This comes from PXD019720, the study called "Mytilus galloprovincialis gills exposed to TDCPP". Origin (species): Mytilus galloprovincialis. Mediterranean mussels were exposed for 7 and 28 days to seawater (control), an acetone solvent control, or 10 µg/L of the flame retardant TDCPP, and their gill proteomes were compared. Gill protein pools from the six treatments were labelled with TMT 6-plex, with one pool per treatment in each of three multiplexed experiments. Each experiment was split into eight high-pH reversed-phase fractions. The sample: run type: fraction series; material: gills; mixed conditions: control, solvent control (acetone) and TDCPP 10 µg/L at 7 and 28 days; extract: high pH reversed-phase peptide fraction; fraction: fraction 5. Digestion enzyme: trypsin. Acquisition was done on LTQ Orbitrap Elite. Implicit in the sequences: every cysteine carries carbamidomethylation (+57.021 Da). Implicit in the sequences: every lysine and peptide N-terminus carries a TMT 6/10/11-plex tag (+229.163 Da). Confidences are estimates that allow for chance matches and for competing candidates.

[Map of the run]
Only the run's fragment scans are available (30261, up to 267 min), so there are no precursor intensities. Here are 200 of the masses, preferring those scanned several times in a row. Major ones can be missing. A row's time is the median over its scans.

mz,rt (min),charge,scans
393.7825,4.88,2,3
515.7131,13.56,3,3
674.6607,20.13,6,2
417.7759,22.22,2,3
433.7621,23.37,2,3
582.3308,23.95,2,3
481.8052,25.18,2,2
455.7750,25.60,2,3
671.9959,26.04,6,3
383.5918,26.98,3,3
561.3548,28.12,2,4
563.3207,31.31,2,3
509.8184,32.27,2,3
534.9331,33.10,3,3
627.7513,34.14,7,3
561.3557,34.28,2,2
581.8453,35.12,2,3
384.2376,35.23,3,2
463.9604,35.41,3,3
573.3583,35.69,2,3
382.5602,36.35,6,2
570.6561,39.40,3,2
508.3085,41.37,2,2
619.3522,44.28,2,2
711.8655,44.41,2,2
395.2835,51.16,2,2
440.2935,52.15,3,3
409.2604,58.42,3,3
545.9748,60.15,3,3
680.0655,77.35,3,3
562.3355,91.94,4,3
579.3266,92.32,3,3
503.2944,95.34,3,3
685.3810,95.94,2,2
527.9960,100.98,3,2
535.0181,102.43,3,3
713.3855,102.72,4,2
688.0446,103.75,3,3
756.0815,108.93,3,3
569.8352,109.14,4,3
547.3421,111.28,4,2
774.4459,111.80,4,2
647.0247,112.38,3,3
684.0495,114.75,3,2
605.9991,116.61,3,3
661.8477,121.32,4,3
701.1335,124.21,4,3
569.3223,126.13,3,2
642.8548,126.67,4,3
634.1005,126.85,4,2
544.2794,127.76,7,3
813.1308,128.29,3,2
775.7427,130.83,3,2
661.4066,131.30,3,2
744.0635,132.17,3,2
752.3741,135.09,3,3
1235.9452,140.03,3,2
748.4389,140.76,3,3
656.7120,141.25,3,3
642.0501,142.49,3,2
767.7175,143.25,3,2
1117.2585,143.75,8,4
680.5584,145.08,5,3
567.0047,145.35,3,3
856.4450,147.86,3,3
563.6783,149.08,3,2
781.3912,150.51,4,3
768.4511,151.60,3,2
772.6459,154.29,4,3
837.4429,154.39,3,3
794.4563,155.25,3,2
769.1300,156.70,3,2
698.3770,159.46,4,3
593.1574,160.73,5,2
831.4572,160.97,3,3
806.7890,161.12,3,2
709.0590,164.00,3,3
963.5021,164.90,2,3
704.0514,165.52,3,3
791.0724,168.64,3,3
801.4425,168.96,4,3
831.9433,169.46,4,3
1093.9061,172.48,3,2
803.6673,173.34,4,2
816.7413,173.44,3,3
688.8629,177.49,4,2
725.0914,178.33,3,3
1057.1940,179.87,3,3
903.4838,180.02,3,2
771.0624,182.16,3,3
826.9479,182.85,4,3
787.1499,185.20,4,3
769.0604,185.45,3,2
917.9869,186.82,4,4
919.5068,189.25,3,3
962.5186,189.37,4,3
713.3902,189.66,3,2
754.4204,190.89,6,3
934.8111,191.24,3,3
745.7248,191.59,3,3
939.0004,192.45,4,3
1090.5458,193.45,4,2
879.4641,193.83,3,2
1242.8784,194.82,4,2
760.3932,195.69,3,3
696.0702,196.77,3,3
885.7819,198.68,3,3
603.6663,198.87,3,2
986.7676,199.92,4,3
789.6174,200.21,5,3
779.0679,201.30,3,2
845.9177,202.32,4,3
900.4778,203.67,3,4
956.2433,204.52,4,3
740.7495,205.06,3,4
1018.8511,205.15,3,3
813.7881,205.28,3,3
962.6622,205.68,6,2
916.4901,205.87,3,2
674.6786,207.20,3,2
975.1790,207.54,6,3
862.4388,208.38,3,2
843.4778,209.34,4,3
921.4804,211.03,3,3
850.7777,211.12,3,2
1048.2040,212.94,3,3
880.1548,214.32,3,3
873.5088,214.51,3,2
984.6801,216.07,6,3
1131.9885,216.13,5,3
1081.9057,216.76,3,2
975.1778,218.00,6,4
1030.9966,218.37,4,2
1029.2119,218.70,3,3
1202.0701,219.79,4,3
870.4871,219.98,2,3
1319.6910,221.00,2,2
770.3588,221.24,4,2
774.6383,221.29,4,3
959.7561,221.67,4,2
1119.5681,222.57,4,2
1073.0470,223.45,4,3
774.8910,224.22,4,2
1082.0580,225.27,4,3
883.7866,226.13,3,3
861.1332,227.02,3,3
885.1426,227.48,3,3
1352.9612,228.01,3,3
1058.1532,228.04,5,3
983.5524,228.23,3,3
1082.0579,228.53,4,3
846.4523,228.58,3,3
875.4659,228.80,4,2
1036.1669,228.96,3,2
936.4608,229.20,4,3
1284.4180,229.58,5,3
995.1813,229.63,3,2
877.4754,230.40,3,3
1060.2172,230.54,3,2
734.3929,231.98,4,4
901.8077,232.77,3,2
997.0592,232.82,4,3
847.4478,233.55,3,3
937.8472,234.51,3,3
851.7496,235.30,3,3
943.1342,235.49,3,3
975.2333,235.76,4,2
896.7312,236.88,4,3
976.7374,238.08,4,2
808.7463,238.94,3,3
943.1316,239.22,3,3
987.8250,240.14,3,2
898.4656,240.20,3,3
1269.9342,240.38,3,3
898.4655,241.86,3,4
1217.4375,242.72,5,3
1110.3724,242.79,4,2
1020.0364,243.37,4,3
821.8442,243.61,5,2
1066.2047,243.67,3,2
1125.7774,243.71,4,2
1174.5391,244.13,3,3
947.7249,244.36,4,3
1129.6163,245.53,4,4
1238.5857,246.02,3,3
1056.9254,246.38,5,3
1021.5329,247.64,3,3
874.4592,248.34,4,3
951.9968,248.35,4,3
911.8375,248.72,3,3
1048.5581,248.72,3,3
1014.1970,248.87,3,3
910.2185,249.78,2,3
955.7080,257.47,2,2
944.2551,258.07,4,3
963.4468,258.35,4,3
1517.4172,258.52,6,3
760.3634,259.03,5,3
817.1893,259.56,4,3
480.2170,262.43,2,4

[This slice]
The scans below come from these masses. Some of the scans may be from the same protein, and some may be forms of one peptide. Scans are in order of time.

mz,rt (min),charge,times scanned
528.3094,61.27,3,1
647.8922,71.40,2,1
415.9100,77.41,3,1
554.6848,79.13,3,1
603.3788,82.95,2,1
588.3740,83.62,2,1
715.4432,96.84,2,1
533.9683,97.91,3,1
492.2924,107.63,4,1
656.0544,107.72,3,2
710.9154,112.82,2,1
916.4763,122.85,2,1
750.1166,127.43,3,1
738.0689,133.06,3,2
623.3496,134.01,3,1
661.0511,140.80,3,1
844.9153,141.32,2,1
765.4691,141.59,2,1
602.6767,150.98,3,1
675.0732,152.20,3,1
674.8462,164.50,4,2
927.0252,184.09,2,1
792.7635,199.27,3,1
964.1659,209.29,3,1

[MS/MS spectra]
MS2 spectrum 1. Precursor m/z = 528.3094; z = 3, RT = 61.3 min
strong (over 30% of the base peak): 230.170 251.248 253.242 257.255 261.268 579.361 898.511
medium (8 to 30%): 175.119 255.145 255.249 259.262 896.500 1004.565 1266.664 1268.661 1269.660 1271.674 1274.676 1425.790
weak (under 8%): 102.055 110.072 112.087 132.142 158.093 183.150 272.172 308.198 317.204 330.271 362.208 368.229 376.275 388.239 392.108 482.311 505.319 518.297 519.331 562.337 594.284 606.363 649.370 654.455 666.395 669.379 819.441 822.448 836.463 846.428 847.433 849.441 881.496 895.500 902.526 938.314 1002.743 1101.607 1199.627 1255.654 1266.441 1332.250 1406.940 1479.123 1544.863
Proposed peptide: CKQEPPIPR
Match confidence: 0.99
Alternatives: n/a
Protein: Dynein heavy chain, axonemal (MGAL_10B085544, A0A8B6FT09)
Ion assignments: y1+ +R = 175.119, y2+ +P = 272.172, y4+ +PI = 482.311, y5+ +P = 579.361, y7+ +QE = 836.463, b4+ = 1004.565, b5+ +P = 1101.607, y1-NH3+ = 158.093, y2-NH3+ = 255.145, y3-NH3+ = 368.229, y5-NH3+ = 562.337, y7-NH3+ = 819.441, a1+ = 362.208, imm E = 102.055, imm R-NH3 = 112.087, whole tag = 230.170

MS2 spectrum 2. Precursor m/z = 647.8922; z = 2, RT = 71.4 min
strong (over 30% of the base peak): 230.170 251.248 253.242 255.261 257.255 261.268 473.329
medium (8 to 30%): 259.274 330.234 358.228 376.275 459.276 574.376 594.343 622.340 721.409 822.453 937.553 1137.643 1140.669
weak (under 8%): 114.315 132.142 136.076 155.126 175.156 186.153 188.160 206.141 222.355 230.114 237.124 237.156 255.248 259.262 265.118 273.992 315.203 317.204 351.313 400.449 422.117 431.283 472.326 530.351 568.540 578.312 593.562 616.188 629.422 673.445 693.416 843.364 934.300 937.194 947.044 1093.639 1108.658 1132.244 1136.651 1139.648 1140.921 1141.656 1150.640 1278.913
Proposed peptide: QTYVTPK
Match confidence: 0.99
Alternatives: n/a
Protein: Dynein heavy chain, axonemal (MGAL_10B085544, A0A8B6FT09)
Ion assignments: y1+ +K = 376.275, y2+ +P = 473.329, y3+ +T = 574.376, y4+ +V = 673.445, y6+ +TY = 937.553, b1+ +Q = 358.228, b2+ +T = 459.276, b3+ +Y = 622.340, b4+ +V = 721.409, b5+ +T = 822.453, a1+ = 330.234, a2+ = 431.283, a3+ = 594.343, a4+ = 693.416, imm Y = 136.076, whole tag = 230.170

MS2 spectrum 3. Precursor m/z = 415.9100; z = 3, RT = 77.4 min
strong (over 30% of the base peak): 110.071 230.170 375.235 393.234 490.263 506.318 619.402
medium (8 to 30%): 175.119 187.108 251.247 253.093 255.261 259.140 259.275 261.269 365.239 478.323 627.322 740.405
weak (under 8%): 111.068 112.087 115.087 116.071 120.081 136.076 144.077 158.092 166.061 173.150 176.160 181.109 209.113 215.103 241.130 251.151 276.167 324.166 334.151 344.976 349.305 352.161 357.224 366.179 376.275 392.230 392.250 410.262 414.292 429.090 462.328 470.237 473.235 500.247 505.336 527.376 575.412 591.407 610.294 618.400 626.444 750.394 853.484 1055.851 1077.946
Proposed peptide: YILHDVTR
Match confidence: 0.99
Alternatives: n/a
Protein: Dynein heavy chain, axonemal (MGAL_10B085544, A0A8B6FT09)
Ion assignments: y1+ +R = 175.119, y2+ +T = 276.167, y3+ +V = 375.235, y4+ +D = 490.263, y5+ +H = 627.322, y6+ +L = 740.405, y7+ +I = 853.484, b1+ +Y = 393.234, b2+ +I = 506.318, b3+ +L = 619.402, y1-NH3+ = 158.092, y2-NH3+ = 259.140, y3-H2O+ = 357.224, y4-NH3+ = 473.235, y5-NH3+ = 610.294, a1+ = 365.239, a2+ = 478.323, a3+ = 591.407, int. DV-CO = 187.108, int. DV = 215.103, int. LH = 251.151, int. HD = 253.093, int. HDV = 352.161, int. LHD = 366.179, imm H = 110.071, imm R-NH3 = 112.087, imm Y = 136.076, whole tag = 230.170

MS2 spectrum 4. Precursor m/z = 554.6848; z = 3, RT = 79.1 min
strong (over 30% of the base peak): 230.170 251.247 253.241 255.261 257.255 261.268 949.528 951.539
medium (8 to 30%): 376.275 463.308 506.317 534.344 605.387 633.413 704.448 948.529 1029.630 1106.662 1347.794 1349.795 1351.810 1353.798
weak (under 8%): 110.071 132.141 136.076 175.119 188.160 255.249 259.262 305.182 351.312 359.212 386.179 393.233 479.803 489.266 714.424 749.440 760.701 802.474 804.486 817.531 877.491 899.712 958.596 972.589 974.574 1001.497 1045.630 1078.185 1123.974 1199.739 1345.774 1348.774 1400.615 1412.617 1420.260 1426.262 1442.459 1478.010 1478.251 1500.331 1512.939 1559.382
Proposed peptide: EKELAVASK
Match confidence: 0.90
Alternatives: n/a
Protein: Dynein heavy chain, axonemal (MGAL_10B085544, A0A8B6FT09)
Ion assignments: y1+ +K = 376.275, y2+ +S = 463.308, y3+ +A = 534.344, y4+ +V = 633.413, y5+ +A = 704.448, y6+ +L = 817.531, b1+ +E = 359.212, b4+ +KEL = 958.596, b4++ = 479.803, b5+ +A = 1029.630, b7+ +VA = 1199.739, b5-H2O++ = 506.317, whole tag = 230.170

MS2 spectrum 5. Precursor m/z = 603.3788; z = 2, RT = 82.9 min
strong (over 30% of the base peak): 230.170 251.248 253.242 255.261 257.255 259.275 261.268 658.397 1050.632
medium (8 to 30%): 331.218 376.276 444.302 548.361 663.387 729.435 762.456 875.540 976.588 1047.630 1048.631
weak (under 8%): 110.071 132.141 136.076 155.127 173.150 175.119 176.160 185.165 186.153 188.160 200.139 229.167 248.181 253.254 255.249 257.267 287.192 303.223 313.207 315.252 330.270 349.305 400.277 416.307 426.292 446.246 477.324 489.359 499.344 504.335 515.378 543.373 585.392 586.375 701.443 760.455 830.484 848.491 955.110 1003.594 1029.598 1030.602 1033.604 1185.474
Proposed peptide: TIVDATK
Match confidence: 0.99
Alternatives: n/a
Protein: Dynein heavy chain, axonemal (MGAL_10B085544, A0A8B6FT09)
Ion assignments: y1+ +K = 376.276, y2+ +T = 477.324, y3+ +A = 548.361, y4+ +D = 663.387, y5+ +V = 762.456, y6+ +I = 875.540, b1+ +T = 331.218, b2+ +I = 444.302, b3+ +V = 543.373, b4+ +D = 658.397, b5+ +A = 729.435, b6+ +T = 830.484, b2-H2O+ = 426.292, a1+ = 303.223, a2+ = 416.307, a3+ = 515.378, a5+ = 701.443, whole tag = 230.170

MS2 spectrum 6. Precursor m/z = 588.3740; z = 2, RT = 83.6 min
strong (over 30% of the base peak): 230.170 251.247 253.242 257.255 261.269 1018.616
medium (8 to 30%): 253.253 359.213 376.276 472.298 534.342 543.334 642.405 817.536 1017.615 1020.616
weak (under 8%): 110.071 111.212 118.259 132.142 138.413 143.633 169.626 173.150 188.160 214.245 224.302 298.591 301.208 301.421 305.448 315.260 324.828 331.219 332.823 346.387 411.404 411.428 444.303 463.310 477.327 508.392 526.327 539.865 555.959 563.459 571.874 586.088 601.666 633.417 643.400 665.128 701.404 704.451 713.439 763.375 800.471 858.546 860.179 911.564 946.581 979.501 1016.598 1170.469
Compared with scan 4, the neutral mass is about 486.30 Da lighter. Recurring here: scan 4's b1+, y1+, y2+, y3+, y4+, y5+ and y6+. Moved by the same mass: that scan's b4+ to 472.298 (b2+ here), b5+ to 543.334 (b3+ here), b7+ to 713.439 (b5+ here).
Proposed peptide: ELAVASK
Match confidence: 0.90
Alternatives: n/a
Protein: Dynein heavy chain, axonemal (MGAL_10B085544, A0A8B6FT09)
Ion assignments: y1+ +K = 376.276, y2+ +S = 463.310, y3+ +A = 534.342, y4+ +V = 633.417, y5+ +A = 704.451, y6+ +L = 817.536, b1+ +E = 359.213, b2+ +L = 472.298, b3+ +A = 543.334, b4+ +V = 642.405, b5+ +A = 713.439, b6+ +S = 800.471, a1+ = 331.219, a2+ = 444.303, whole tag = 230.170

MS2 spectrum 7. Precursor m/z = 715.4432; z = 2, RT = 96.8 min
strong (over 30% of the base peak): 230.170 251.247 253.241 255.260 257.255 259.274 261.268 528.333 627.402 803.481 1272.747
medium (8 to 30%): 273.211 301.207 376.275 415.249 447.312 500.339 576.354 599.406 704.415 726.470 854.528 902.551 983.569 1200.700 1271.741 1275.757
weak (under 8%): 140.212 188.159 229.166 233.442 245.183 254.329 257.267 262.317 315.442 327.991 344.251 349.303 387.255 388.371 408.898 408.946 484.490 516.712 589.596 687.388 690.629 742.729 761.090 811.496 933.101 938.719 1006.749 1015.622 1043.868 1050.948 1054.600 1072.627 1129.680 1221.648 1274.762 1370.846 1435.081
Proposed peptide: ANLVVQEAK
Match confidence: 0.99
Alternatives: n/a
Protein: Dynein heavy chain, axonemal (MGAL_10B085544, A0A8B6FT09)
Ion assignments: y1+ +K = 376.275, y2+ +A = 447.312, y3+ +E = 576.354, y4+ +Q = 704.415, y5+ +V = 803.481, y6+ +V = 902.551, y8+ +NL = 1129.680, b1+ +A = 301.207, b2+ +N = 415.249, b3+ +L = 528.333, b4+ +V = 627.402, b5+ +V = 726.470, b6+ +Q = 854.528, b7+ +E = 983.569, b8+ +A = 1054.600, y4-NH3+ = 687.388, a1+ = 273.211, a2+ = 387.255, a3+ = 500.339, a4+ = 599.406, whole tag = 230.170

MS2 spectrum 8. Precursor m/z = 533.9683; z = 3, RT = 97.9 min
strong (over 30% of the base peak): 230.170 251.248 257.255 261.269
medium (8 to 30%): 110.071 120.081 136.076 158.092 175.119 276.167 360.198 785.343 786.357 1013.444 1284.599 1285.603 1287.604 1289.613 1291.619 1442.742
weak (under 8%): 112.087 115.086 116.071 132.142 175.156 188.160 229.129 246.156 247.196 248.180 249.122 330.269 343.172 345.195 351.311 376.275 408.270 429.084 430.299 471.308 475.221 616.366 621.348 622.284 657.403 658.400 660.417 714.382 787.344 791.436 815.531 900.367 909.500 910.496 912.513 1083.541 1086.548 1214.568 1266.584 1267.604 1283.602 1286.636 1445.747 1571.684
Proposed peptide: KLDYFDNAR
Match confidence: 0.99
Alternatives: n/a
Protein: Amphiphysin (MGAL_10B030409, A0A8B6E4C0)
Ion assignments: y1+ +R = 175.119, y2+ +A = 246.156, y3+ +N = 360.198, y4+ +D = 475.221, y5+ +F = 622.284, y6+ +Y = 785.343, y7+ +D = 900.367, y8+ +L = 1013.444, b3+ +KLD = 815.531, b3++ = 408.270, y1-NH3+ = 158.092, y2-NH3+ = 229.129, y3-NH3+ = 343.172, imm R-NH3 = 112.087, imm F = 120.081, imm Y = 136.076, whole tag = 230.170

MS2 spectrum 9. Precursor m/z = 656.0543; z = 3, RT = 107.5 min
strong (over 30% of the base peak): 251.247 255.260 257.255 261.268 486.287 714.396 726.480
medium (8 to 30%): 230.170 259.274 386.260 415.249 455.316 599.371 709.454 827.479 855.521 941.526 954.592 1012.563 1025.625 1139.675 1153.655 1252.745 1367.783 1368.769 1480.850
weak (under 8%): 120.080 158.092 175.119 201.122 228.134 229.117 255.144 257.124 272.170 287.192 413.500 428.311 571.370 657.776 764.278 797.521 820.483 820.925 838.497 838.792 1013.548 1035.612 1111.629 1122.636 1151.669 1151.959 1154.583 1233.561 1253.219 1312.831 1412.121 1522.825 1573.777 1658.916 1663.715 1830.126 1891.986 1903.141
Proposed peptide: GGAALDLNAVEPKPR
Match confidence: 0.99
Alternatives: n/a
Protein: Dynein heavy chain, axonemal (MGAL_10B085544, A0A8B6FT09)
Ion assignments: y1+ +R = 175.119, y2+ +P = 272.170, y4+ +PK = 726.480, y5+ +E = 855.521, y6+ +V = 954.592, y7+ +A = 1025.625, y8+ +N = 1139.675, y9+ +L = 1252.745, y10+ +D = 1367.783, y11+ +L = 1480.850, b1+ +G = 287.192, b3+ +GA = 415.249, b4+ +A = 486.287, b5+ +L = 599.371, b6+ +D = 714.396, b7+ +L = 827.479, b8+ +N = 941.526, b9+ +A = 1012.563, b10+ +V = 1111.629, y1-NH3+ = 158.092, y2-NH3+ = 255.144, y4-NH3+ = 709.454, y5-NH3+ = 838.497, y8-NH3+ = 1122.636, int. LD-CO = 201.122, int. LN = 228.134, int. LD = 229.117, int. PK = 455.316, whole tag = 230.170

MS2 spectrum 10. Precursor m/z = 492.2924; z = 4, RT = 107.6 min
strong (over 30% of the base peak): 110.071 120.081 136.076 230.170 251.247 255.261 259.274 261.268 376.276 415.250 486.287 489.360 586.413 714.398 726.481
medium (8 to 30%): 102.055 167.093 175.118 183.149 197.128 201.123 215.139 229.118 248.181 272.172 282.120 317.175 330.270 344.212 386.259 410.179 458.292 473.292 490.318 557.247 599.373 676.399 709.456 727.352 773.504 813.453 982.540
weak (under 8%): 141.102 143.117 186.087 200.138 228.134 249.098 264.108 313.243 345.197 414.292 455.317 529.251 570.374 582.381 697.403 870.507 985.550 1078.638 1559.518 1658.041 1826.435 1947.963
Same neutral mass as scan 9, at another charge and at about the same time. Shared peaks include scan 9's b3+, b4+, b5+, b6+, y1+, y2+ and y4+.
Proposed peptide: GGAALDLNAVEPKPR
Match confidence: 0.99
Alternatives: n/a
Protein: Dynein heavy chain, axonemal (MGAL_10B085544, A0A8B6FT09)
Ion assignments: y1+ +R = 175.118, y2+ +P = 272.172, y4+ +PK = 726.481, b2+ +GG = 344.212, b3+ +A = 415.250, b4+ +A = 486.287, b5+ +L = 599.373, b6+ +D = 714.398, y4-NH3+ = 709.456, a4+ = 458.292, imm E = 102.055, whole tag = 230.170

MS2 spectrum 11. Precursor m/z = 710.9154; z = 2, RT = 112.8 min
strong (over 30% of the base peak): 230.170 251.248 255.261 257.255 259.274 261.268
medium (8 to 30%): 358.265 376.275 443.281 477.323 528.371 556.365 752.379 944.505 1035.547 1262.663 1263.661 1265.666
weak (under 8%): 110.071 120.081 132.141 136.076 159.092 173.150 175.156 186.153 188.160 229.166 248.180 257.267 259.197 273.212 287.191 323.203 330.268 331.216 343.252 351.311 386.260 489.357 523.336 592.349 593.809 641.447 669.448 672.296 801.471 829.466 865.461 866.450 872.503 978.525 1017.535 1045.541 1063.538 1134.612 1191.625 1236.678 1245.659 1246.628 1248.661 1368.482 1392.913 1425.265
Proposed peptide: GVGLLCDTK
Match confidence: 0.99
Alternatives: n/a
Protein: Dynein heavy chain, axonemal (MGAL_10B085544, A0A8B6FT09)
Ion assignments: y1+ +K = 376.275, y2+ +T = 477.323, y3+ +D = 592.349, y4+ +C = 752.379, y5+ +L = 865.461, b1+ +G = 287.191, b2+ +V = 386.260, b3+ +G = 443.281, b4+ +L = 556.365, b5+ +L = 669.448, b7+ +CD = 944.505, a1+ = 259.197, a2+ = 358.265, a4+ = 528.371, whole tag = 230.170

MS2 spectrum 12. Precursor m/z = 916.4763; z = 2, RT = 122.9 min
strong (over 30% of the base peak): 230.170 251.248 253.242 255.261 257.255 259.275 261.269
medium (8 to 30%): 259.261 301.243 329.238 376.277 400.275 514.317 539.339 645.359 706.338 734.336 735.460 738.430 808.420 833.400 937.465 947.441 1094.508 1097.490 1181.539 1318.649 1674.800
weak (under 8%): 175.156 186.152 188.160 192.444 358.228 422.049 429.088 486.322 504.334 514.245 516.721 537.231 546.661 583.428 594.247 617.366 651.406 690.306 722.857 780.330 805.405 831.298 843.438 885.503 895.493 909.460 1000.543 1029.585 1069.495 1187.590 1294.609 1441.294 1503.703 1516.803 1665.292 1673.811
Proposed peptide: VANMYECPVYK
Match confidence: 0.99
Alternatives: n/a
Protein: Dynein heavy chain, axonemal (MGAL_10B085544, A0A8B6FT09)
Ion assignments: y1+ +K = 376.277, y2+ +Y = 539.339, y4+ +PV = 735.460, y5+ +C = 895.493, y7+ +YE = 1187.590, y8+ +M = 1318.649, y10+ +AN = 1503.703, b1+ +V = 329.238, b2+ +A = 400.275, b3+ +N = 514.317, b4+ +M = 645.359, b5+ +Y = 808.420, b6+ +E = 937.465, b7+ +C = 1097.490, a1+ = 301.243, a3+ = 486.322, a4+ = 617.366, a7+ = 1069.495, whole tag = 230.170

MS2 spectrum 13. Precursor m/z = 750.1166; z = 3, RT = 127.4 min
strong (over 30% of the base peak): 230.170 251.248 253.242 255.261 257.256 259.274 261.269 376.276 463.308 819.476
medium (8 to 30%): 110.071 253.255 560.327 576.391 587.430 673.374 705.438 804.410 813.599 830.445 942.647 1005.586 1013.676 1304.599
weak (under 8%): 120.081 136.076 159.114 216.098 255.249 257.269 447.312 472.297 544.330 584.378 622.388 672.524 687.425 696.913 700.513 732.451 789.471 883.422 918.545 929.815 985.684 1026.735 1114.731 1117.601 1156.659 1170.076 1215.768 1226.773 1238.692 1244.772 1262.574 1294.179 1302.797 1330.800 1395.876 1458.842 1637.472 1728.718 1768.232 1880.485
Proposed peptide: KLIEATESVNELSK
Match confidence: 0.99
Alternatives: n/a
Protein: Dynein heavy chain, axonemal (MGAL_10B085544, A0A8B6FT09)
Ion assignments: y1+ +K = 376.276, y2+ +S = 463.308, y3+ +L = 576.391, y4+ +E = 705.438, y5+ +N = 819.476, y6+ +V = 918.545, y7+ +S = 1005.586, b1+ +K = 587.430, b2+ +L = 700.513, b3+ +I = 813.599, b4+ +E = 942.647, b5+ +A = 1013.676, b6+ +T = 1114.731, b7++ +E = 622.388, b8+ +S = 1330.800, y4-H2O+ = 687.425, y8-NH3+ = 1117.601, a2+ = 672.524, a5+ = 985.684, a8+ = 1302.797, whole tag = 230.170
Probable second peptide in the scan: GSLGEMPSSGGDVFIHAK [z=3] - y2+ = 447.312, b4+ = 544.330, b5+ = 673.374, b6+ = 804.410, b12+ = 1304.599

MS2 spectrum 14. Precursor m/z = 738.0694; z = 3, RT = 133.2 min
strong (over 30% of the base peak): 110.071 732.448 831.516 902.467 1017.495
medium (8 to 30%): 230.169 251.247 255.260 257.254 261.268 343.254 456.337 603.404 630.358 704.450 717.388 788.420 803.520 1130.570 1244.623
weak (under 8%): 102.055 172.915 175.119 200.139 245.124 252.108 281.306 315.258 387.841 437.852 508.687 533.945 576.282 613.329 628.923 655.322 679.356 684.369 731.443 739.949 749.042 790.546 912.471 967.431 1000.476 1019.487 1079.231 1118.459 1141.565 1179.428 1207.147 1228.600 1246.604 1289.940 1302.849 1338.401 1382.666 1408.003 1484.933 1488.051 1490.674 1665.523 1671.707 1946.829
Proposed peptide: IIFEVHNIDNASPATVSR
Match confidence: 0.99
Alternatives: n/a
Protein: Dynein heavy chain, axonemal (MGAL_10B085544, A0A8B6FT09)
Ion assignments: y1+ +R = 175.119, y6+ = 630.358, y7+ +S = 717.388, y8+ +A = 788.420, y9+ +N = 902.467, y10+ +D = 1017.495, y11+ +I = 1130.570, y12+ +N = 1244.623, b1+ +I = 343.254, b2+ +I = 456.337, b3+ +F = 603.404, b4+ +E = 732.448, b5+ +V = 831.516, y2-NH3+ = 245.124, y6-NH3+ = 613.329, y10-NH3+ = 1000.476, a1+ = 315.258, a4+ = 704.450, a5+ = 803.520, int. HN = 252.108, imm E = 102.055, imm H = 110.071, whole tag = 230.169

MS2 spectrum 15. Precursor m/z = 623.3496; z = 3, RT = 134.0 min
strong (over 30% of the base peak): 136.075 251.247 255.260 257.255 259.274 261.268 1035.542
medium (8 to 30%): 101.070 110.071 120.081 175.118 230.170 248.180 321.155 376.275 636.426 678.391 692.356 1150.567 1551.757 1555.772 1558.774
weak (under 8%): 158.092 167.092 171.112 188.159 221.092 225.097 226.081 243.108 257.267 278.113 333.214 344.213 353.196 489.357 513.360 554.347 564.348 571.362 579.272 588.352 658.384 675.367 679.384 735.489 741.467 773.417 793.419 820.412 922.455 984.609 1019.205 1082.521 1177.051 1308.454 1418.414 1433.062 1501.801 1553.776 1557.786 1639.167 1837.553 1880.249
Proposed peptide: MKDLEDNLLYR
Match confidence: 0.99
Alternatives: n/a
Protein: Dynein heavy chain, axonemal (MGAL_10B085544, A0A8B6FT09)
Ion assignments: y1+ +R = 175.118, y4+ +LLY = 564.348, y5+ +N = 678.391, y6+ +D = 793.419, y7+ +E = 922.455, y8+ +L = 1035.542, y9+ +D = 1150.567, y1-NH3+ = 158.092, y2-NH3+ = 321.155, a1+ = 333.214, imm Y = 136.075, whole tag = 230.170

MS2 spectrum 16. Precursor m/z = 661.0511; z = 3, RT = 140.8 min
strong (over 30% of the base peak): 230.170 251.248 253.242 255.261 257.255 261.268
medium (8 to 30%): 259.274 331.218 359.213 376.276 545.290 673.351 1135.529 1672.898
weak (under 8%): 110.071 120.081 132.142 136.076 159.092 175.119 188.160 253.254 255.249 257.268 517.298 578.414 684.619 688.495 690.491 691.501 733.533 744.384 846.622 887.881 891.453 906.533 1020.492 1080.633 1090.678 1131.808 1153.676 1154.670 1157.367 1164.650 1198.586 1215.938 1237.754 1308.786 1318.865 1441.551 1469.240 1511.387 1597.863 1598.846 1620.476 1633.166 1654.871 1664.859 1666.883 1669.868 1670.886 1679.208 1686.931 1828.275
Proposed peptide: EWQAFEDLKK
Match confidence: 0.99
Alternatives: n/a
Protein: Dynein heavy chain, axonemal (MGAL_10B085544, A0A8B6FT09)
Ion assignments: y1+ +K = 376.276, y2+ +K = 733.533, y3+ +L = 846.622, y5+ +ED = 1090.678, y6+ +F = 1237.754, y7+ +A = 1308.786, b1+ +E = 359.213, b2+ +W = 545.290, b3+ +Q = 673.351, b4+ +A = 744.384, b5+ +F = 891.453, b6+ +E = 1020.492, b7+ +D = 1135.529, a1+ = 331.218, a2+ = 517.298, imm F = 120.081, imm W = 159.092, whole tag = 230.170

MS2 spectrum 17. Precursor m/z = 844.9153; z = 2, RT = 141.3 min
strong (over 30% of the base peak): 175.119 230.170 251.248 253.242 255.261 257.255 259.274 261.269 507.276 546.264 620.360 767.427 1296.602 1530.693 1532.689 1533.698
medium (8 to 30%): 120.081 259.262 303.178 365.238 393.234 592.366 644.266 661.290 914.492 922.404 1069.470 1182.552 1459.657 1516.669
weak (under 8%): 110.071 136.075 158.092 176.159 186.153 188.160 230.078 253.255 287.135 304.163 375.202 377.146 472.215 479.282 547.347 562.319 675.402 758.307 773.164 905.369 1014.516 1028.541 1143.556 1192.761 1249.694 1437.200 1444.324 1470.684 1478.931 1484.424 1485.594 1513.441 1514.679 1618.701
Proposed peptide: YNIFFNDGNAER
Match confidence: 0.99
Alternatives: n/a
Protein: Dynein heavy chain, axonemal (MGAL_10B085544, A0A8B6FT09)
Ion assignments: y1+ +R = 175.119, y2+ +E = 304.163, y3+ +A = 375.202, y5+ +GN = 546.264, y6+ +D = 661.290, y8+ +FN = 922.404, y9+ +F = 1069.470, y10+ +I = 1182.552, y11+ +N = 1296.602, b1+ +Y = 393.234, b2+ +N = 507.276, b3+ +I = 620.360, b4+ +F = 767.427, b5+ +F = 914.492, b6+ +N = 1028.541, b7+ +D = 1143.556, y1-NH3+ = 158.092, y2-NH3+ = 287.135, y4-NH3+ = 472.215, y6-NH3+ = 644.266, y7-NH3+ = 758.307, y8-NH3+ = 905.369, a1+ = 365.238, a2+ = 479.282, a3+ = 592.366, int. FND = 377.146, imm F = 120.081, imm Y = 136.075, whole tag = 230.170

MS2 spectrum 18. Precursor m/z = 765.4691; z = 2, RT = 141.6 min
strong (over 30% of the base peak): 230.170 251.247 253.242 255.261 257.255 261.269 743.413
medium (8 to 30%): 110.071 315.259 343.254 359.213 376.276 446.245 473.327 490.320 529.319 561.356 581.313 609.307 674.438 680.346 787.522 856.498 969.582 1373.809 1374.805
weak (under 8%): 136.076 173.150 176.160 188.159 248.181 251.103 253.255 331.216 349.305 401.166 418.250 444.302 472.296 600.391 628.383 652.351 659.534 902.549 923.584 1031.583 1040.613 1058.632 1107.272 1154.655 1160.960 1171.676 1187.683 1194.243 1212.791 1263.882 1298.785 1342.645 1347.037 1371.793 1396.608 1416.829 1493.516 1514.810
Proposed peptide: IEGVDIIANK
Match confidence: 0.99
Alternatives: n/a
Protein: Dynein heavy chain, axonemal (MGAL_10B085544, A0A8B6FT09)
Ion assignments: y1+ +K = 376.276, y2+ +N = 490.320, y3+ +A = 561.356, y4+ +I = 674.438, y5+ +I = 787.522, y6+ +D = 902.549, y8+ +GV = 1058.632, y9+ +E = 1187.683, b1+ +I = 343.254, b2+ +E = 472.296, b3+ +G = 529.319, b4+ +V = 628.383, b5+ +D = 743.413, b6+ +I = 856.498, b7+ +I = 969.582, b8+ +A = 1040.613, b9+ +N = 1154.655, a1+ = 315.259, a2+ = 444.302, a4+ = 600.391, int. EGVD = 401.166, whole tag = 230.170

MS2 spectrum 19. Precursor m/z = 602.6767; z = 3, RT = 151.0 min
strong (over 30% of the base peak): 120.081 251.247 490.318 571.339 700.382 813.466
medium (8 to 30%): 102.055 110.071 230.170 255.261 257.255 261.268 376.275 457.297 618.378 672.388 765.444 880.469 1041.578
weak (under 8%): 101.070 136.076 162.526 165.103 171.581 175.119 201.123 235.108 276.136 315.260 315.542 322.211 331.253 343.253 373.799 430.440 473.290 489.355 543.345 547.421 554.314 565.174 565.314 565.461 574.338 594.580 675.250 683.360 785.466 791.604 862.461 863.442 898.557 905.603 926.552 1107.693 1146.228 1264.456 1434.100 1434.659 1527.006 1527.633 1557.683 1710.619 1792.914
Proposed peptide: INNELLDFQNK
Match confidence: 0.99
Alternatives: n/a
Protein: Dynein heavy chain, axonemal (MGAL_10B085544, A0A8B6FT09)
Ion assignments: y1+ +K = 376.275, y2+ +N = 490.318, y3+ +Q = 618.378, y4+ +F = 765.444, y5+ +D = 880.469, b1+ +I = 343.253, b2+ +N = 457.297, b3+ +N = 571.339, b4+ +E = 700.382, b5+ +L = 813.466, b6+ +L = 926.552, b7+ +D = 1041.578, y2-NH3+ = 473.290, y5-H2O+ = 862.461, y5-NH3+ = 863.442, b3-NH3+ = 554.314, b4-NH3+ = 683.360, a1+ = 315.260, a3+ = 543.345, a4+ = 672.388, a6+ = 898.557, int. FQ = 276.136, imm Q = 101.070, imm E = 102.055, imm F = 120.081, whole tag = 230.170

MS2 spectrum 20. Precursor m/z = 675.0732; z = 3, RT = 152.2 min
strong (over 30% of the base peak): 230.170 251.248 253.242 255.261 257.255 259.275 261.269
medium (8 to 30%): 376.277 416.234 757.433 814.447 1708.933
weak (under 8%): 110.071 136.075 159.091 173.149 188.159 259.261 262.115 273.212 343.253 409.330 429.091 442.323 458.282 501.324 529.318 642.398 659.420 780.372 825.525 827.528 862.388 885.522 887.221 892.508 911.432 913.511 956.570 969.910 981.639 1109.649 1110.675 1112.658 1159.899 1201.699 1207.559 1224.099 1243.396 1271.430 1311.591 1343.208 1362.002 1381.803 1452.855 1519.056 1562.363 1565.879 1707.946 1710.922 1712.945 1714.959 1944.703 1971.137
Proposed peptide: ADLLDGVETFKK
Match confidence: 0.99
Alternatives: n/a
Protein: Dynein heavy chain, axonemal (MGAL_10B085544, A0A8B6FT09)
Ion assignments: y1+ +K = 376.277, y4+ +TFK = 981.639, y5+ +E = 1110.675, y8+ +DGV = 1381.803, b2+ +AD = 416.234, b3+ +L = 529.318, b4+ +L = 642.398, b5+ +D = 757.433, b6+ +G = 814.447, b7+ +V = 913.511, a1+ = 273.212, a3+ = 501.324, a7+ = 885.522, whole tag = 230.170

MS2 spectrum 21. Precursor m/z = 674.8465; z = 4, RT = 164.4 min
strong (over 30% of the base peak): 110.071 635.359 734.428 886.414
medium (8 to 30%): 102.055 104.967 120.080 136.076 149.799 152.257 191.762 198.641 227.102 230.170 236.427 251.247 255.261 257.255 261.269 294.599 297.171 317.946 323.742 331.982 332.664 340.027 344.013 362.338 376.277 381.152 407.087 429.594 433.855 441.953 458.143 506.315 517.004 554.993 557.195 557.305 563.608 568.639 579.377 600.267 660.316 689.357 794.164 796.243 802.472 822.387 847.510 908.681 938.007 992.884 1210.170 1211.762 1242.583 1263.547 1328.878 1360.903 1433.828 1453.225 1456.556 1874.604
Proposed peptide: IYEVLNNELHNELPEFHNSR
Match confidence: 0.90
Alternatives: n/a
Protein: Amphiphysin (MGAL_10B030409, A0A8B6E4C0)
Ion assignments: y5+ = 660.316, y7+ +PE = 886.414, y10+ +NEL = 1242.583, b2+ +IY = 506.315, b3+ +E = 635.359, b4+ +V = 734.428, b5+ +L = 847.510, int. HNE = 381.152, imm E = 102.055, imm H = 110.071, imm F = 120.080, imm Y = 136.076, whole tag = 230.170

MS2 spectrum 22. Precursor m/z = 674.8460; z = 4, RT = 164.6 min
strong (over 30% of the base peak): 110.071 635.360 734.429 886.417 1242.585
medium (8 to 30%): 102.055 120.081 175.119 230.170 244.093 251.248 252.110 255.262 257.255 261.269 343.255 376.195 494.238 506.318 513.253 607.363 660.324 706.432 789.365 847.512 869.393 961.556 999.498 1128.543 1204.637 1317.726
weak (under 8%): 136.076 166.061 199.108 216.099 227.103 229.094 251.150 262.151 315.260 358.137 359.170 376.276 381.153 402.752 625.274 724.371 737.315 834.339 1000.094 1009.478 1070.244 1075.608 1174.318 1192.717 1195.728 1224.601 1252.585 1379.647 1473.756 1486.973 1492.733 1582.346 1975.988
Same precursor as scan 21 and at about the same time. Shared peaks include scan 21's b2+, b3+, b4+, b5+, y5+, y7+ and y10+.
Proposed peptide: IYEVLNNELHNELPEFHNSR
Match confidence: 0.99
Alternatives: n/a
Protein: Amphiphysin (MGAL_10B030409, A0A8B6E4C0)
Ion assignments: y1+ +R = 175.119, y2+ +S = 262.151, y3+ +N = 376.195, y4+ +H = 513.253, y5+ +F = 660.324, y6+ +E = 789.365, y7+ +P = 886.417, y8+ +L = 999.498, y9+ +E = 1128.543, y10+ +N = 1242.585, y11+ +H = 1379.647, y12+ +L = 1492.733, b1+ +I = 343.255, b2+ +Y = 506.318, b3+ +E = 635.360, b4+ +V = 734.429, b5+ +L = 847.512, b6+ +N = 961.556, b7+ +N = 1075.608, b8+ +E = 1204.637, b9+ +L = 1317.726, y3-NH3+ = 359.170, y7-NH3+ = 869.393, a1+ = 315.260, a3+ = 607.363, a4+ = 706.432, int. PE-CO = 199.108, int. NE-CO = 216.099, int. PE = 227.103, int. NN = 229.094, int. NE = 244.093, int. LH = 251.150, int. HN = 252.110, int. NNE = 358.137, int. HNE = 381.153, int. NELH = 494.238, int. PEFHN = 625.274, imm E = 102.055, imm H = 110.071, imm F = 120.081, imm Y = 136.076, whole tag = 230.170

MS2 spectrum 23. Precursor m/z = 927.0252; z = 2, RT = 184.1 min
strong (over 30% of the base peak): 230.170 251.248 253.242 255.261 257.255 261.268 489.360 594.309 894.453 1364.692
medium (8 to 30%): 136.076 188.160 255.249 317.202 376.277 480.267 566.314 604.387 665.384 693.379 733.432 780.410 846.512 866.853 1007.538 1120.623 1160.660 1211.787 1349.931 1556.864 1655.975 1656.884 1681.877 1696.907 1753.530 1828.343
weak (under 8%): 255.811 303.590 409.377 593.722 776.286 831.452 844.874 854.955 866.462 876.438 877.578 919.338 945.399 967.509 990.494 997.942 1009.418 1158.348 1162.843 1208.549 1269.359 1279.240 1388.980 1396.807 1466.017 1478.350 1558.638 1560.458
Proposed peptide: SYNVSNLLEDLK
Match confidence: 0.99
Alternatives: n/a
Protein: Dynein heavy chain, axonemal (MGAL_10B085544, A0A8B6FT09)
Ion assignments: y1+ +K = 376.277, y2+ +L = 489.360, y3+ +D = 604.387, y4+ +E = 733.432, y5+ +L = 846.512, b1+ +S = 317.202, b2+ +Y = 480.267, b3+ +N = 594.309, b4+ +V = 693.379, b5+ +S = 780.410, b6+ +N = 894.453, b7+ +L = 1007.538, b8+ +L = 1120.623, b10+ +ED = 1364.692, b6-H2O+ = 876.438, a3+ = 566.314, a4+ = 665.384, a6+ = 866.462, imm Y = 136.076, whole tag = 230.170

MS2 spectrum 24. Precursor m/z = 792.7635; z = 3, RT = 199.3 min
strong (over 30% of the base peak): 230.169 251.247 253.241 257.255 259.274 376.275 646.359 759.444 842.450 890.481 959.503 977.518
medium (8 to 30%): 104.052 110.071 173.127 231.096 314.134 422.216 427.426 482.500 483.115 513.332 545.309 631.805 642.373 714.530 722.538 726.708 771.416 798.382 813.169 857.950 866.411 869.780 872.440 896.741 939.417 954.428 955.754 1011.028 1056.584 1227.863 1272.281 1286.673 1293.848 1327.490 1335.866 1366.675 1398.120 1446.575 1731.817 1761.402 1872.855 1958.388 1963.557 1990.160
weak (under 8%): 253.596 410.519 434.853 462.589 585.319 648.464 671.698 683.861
Proposed peptide: LSDTLMSITETLAEEHK
Match confidence: 0.99
Alternatives: n/a
Protein: Amphiphysin (MGAL_10B030409, A0A8B6E4C0)
Ion assignments: y1+ +K = 376.275, y2+ +H = 513.332, y3+ +E = 642.373, y4+ +E = 771.416, y5+ +A = 842.450, y7+ +TL = 1056.584, y9+ +TE = 1286.673, b3+ +LSD = 545.309, b4+ +T = 646.359, b5+ +L = 759.444, b6+ +M = 890.481, b7+ +S = 977.518, b7-H2O+ = 959.503, int. TE = 231.096, imm M = 104.052, imm H = 110.071, whole tag = 230.169

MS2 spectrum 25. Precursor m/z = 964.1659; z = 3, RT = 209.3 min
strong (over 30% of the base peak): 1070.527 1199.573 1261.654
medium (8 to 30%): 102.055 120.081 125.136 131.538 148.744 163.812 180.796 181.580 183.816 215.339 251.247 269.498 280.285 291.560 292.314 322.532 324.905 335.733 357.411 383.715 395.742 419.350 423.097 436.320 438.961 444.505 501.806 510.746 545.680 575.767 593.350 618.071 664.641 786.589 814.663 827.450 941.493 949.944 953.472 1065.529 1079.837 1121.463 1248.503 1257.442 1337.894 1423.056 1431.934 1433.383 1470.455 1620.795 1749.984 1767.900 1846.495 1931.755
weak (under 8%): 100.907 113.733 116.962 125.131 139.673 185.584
Proposed peptide: YVTFSGGEELFGLPVTQYQELQR
Match confidence: 0.90
Alternatives: n/a
Protein: Dynein heavy chain, axonemal (MGAL_10B085544, A0A8B6FT09)
Ion assignments: y8+ = 1065.529, y10+ +PV = 1261.654, b3+ +YVT = 593.350, b5+ +FS = 827.450, b7+ +GG = 941.493, b8+ +E = 1070.527, b9+ +E = 1199.573, imm E = 102.055, imm F = 120.081

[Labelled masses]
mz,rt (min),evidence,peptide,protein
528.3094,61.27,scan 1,CKQEPPIPR,"Dynein heavy chain, axonemal (A0A8B6FT09)"
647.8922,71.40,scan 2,QTYVTPK,"Dynein heavy chain, axonemal (A0A8B6FT09)"
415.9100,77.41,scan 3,YILHDVTR,"Dynein heavy chain, axonemal (A0A8B6FT09)"
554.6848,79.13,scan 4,EKELAVASK,"Dynein heavy chain, axonemal (A0A8B6FT09)"
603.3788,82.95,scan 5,TIVDATK,"Dynein heavy chain, axonemal (A0A8B6FT09)"
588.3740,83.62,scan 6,ELAVASK,"Dynein heavy chain, axonemal (A0A8B6FT09)"
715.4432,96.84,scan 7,ANLVVQEAK,"Dynein heavy chain, axonemal (A0A8B6FT09)"
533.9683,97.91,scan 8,KLDYFDNAR,Amphiphysin (A0A8B6E4C0)
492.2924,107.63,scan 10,GGAALDLNAVEPKPR,"Dynein heavy chain, axonemal (A0A8B6FT09)"
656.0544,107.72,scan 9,GGAALDLNAVEPKPR,"Dynein heavy chain, axonemal (A0A8B6FT09)"
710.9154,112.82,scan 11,GVGLLCDTK,"Dynein heavy chain, axonemal (A0A8B6FT09)"
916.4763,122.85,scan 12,VANMYECPVYK,"Dynein heavy chain, axonemal (A0A8B6FT09)"
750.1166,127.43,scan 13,KLIEATESVNELSK,"Dynein heavy chain, axonemal (A0A8B6FT09)"
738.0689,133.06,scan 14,IIFEVHNIDNASPATVSR,"Dynein heavy chain, axonemal (A0A8B6FT09)"
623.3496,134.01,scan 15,MKDLEDNLLYR,"Dynein heavy chain, axonemal (A0A8B6FT09)"
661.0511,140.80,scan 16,EWQAFEDLKK,"Dynein heavy chain, axonemal (A0A8B6FT09)"
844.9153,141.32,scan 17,YNIFFNDGNAER,"Dynein heavy chain, axonemal (A0A8B6FT09)"
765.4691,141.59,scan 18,IEGVDIIANK,"Dynein heavy chain, axonemal (A0A8B6FT09)"
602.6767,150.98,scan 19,INNELLDFQNK,"Dynein heavy chain, axonemal (A0A8B6FT09)"
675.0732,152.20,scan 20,ADLLDGVETFKK,"Dynein heavy chain, axonemal (A0A8B6FT09)"
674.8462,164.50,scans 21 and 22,IYEVLNNELHNELPEFHNSR,Amphiphysin (A0A8B6E4C0)
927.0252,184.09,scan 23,SYNVSNLLEDLK,"Dynein heavy chain, axonemal (A0A8B6FT09)"
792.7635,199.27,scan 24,LSDTLMSITETLAEEHK,Amphiphysin (A0A8B6E4C0)
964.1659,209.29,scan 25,YVTFSGGEELFGLPVTQYQELQR,"Dynein heavy chain, axonemal (A0A8B6FT09)"

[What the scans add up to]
- Scans 1, 2, 3, 4, 5, 6, 7, 9, 10, 11, 12, 13, 14, 15, 16, 17, 18, 19, 20, 23 and 25: 20 peptides of Dynein heavy chain, axonemal (MGAL_10B085544, A0A8B6FT09). These scans cover residues 471-478, 560-569, 572-578, 669-677, 1294-1305, 1336-1347, 1389-1411, 1449-1459, 1469-1478, 2388-2405, 2994-3005, 3179-3185, 3218-3231, 3237-3245, 3437-3445, 3766-3776, 3930-3944, 4589-4599 and 4627-4635 of its 4635 residues.
- Scans 8, 21, 22 and 24: 3 peptides of Amphiphysin (MGAL_10B030409, A0A8B6E4C0). These scans cover residues 72-80, 110-129 and 154-170 of its 534 residues.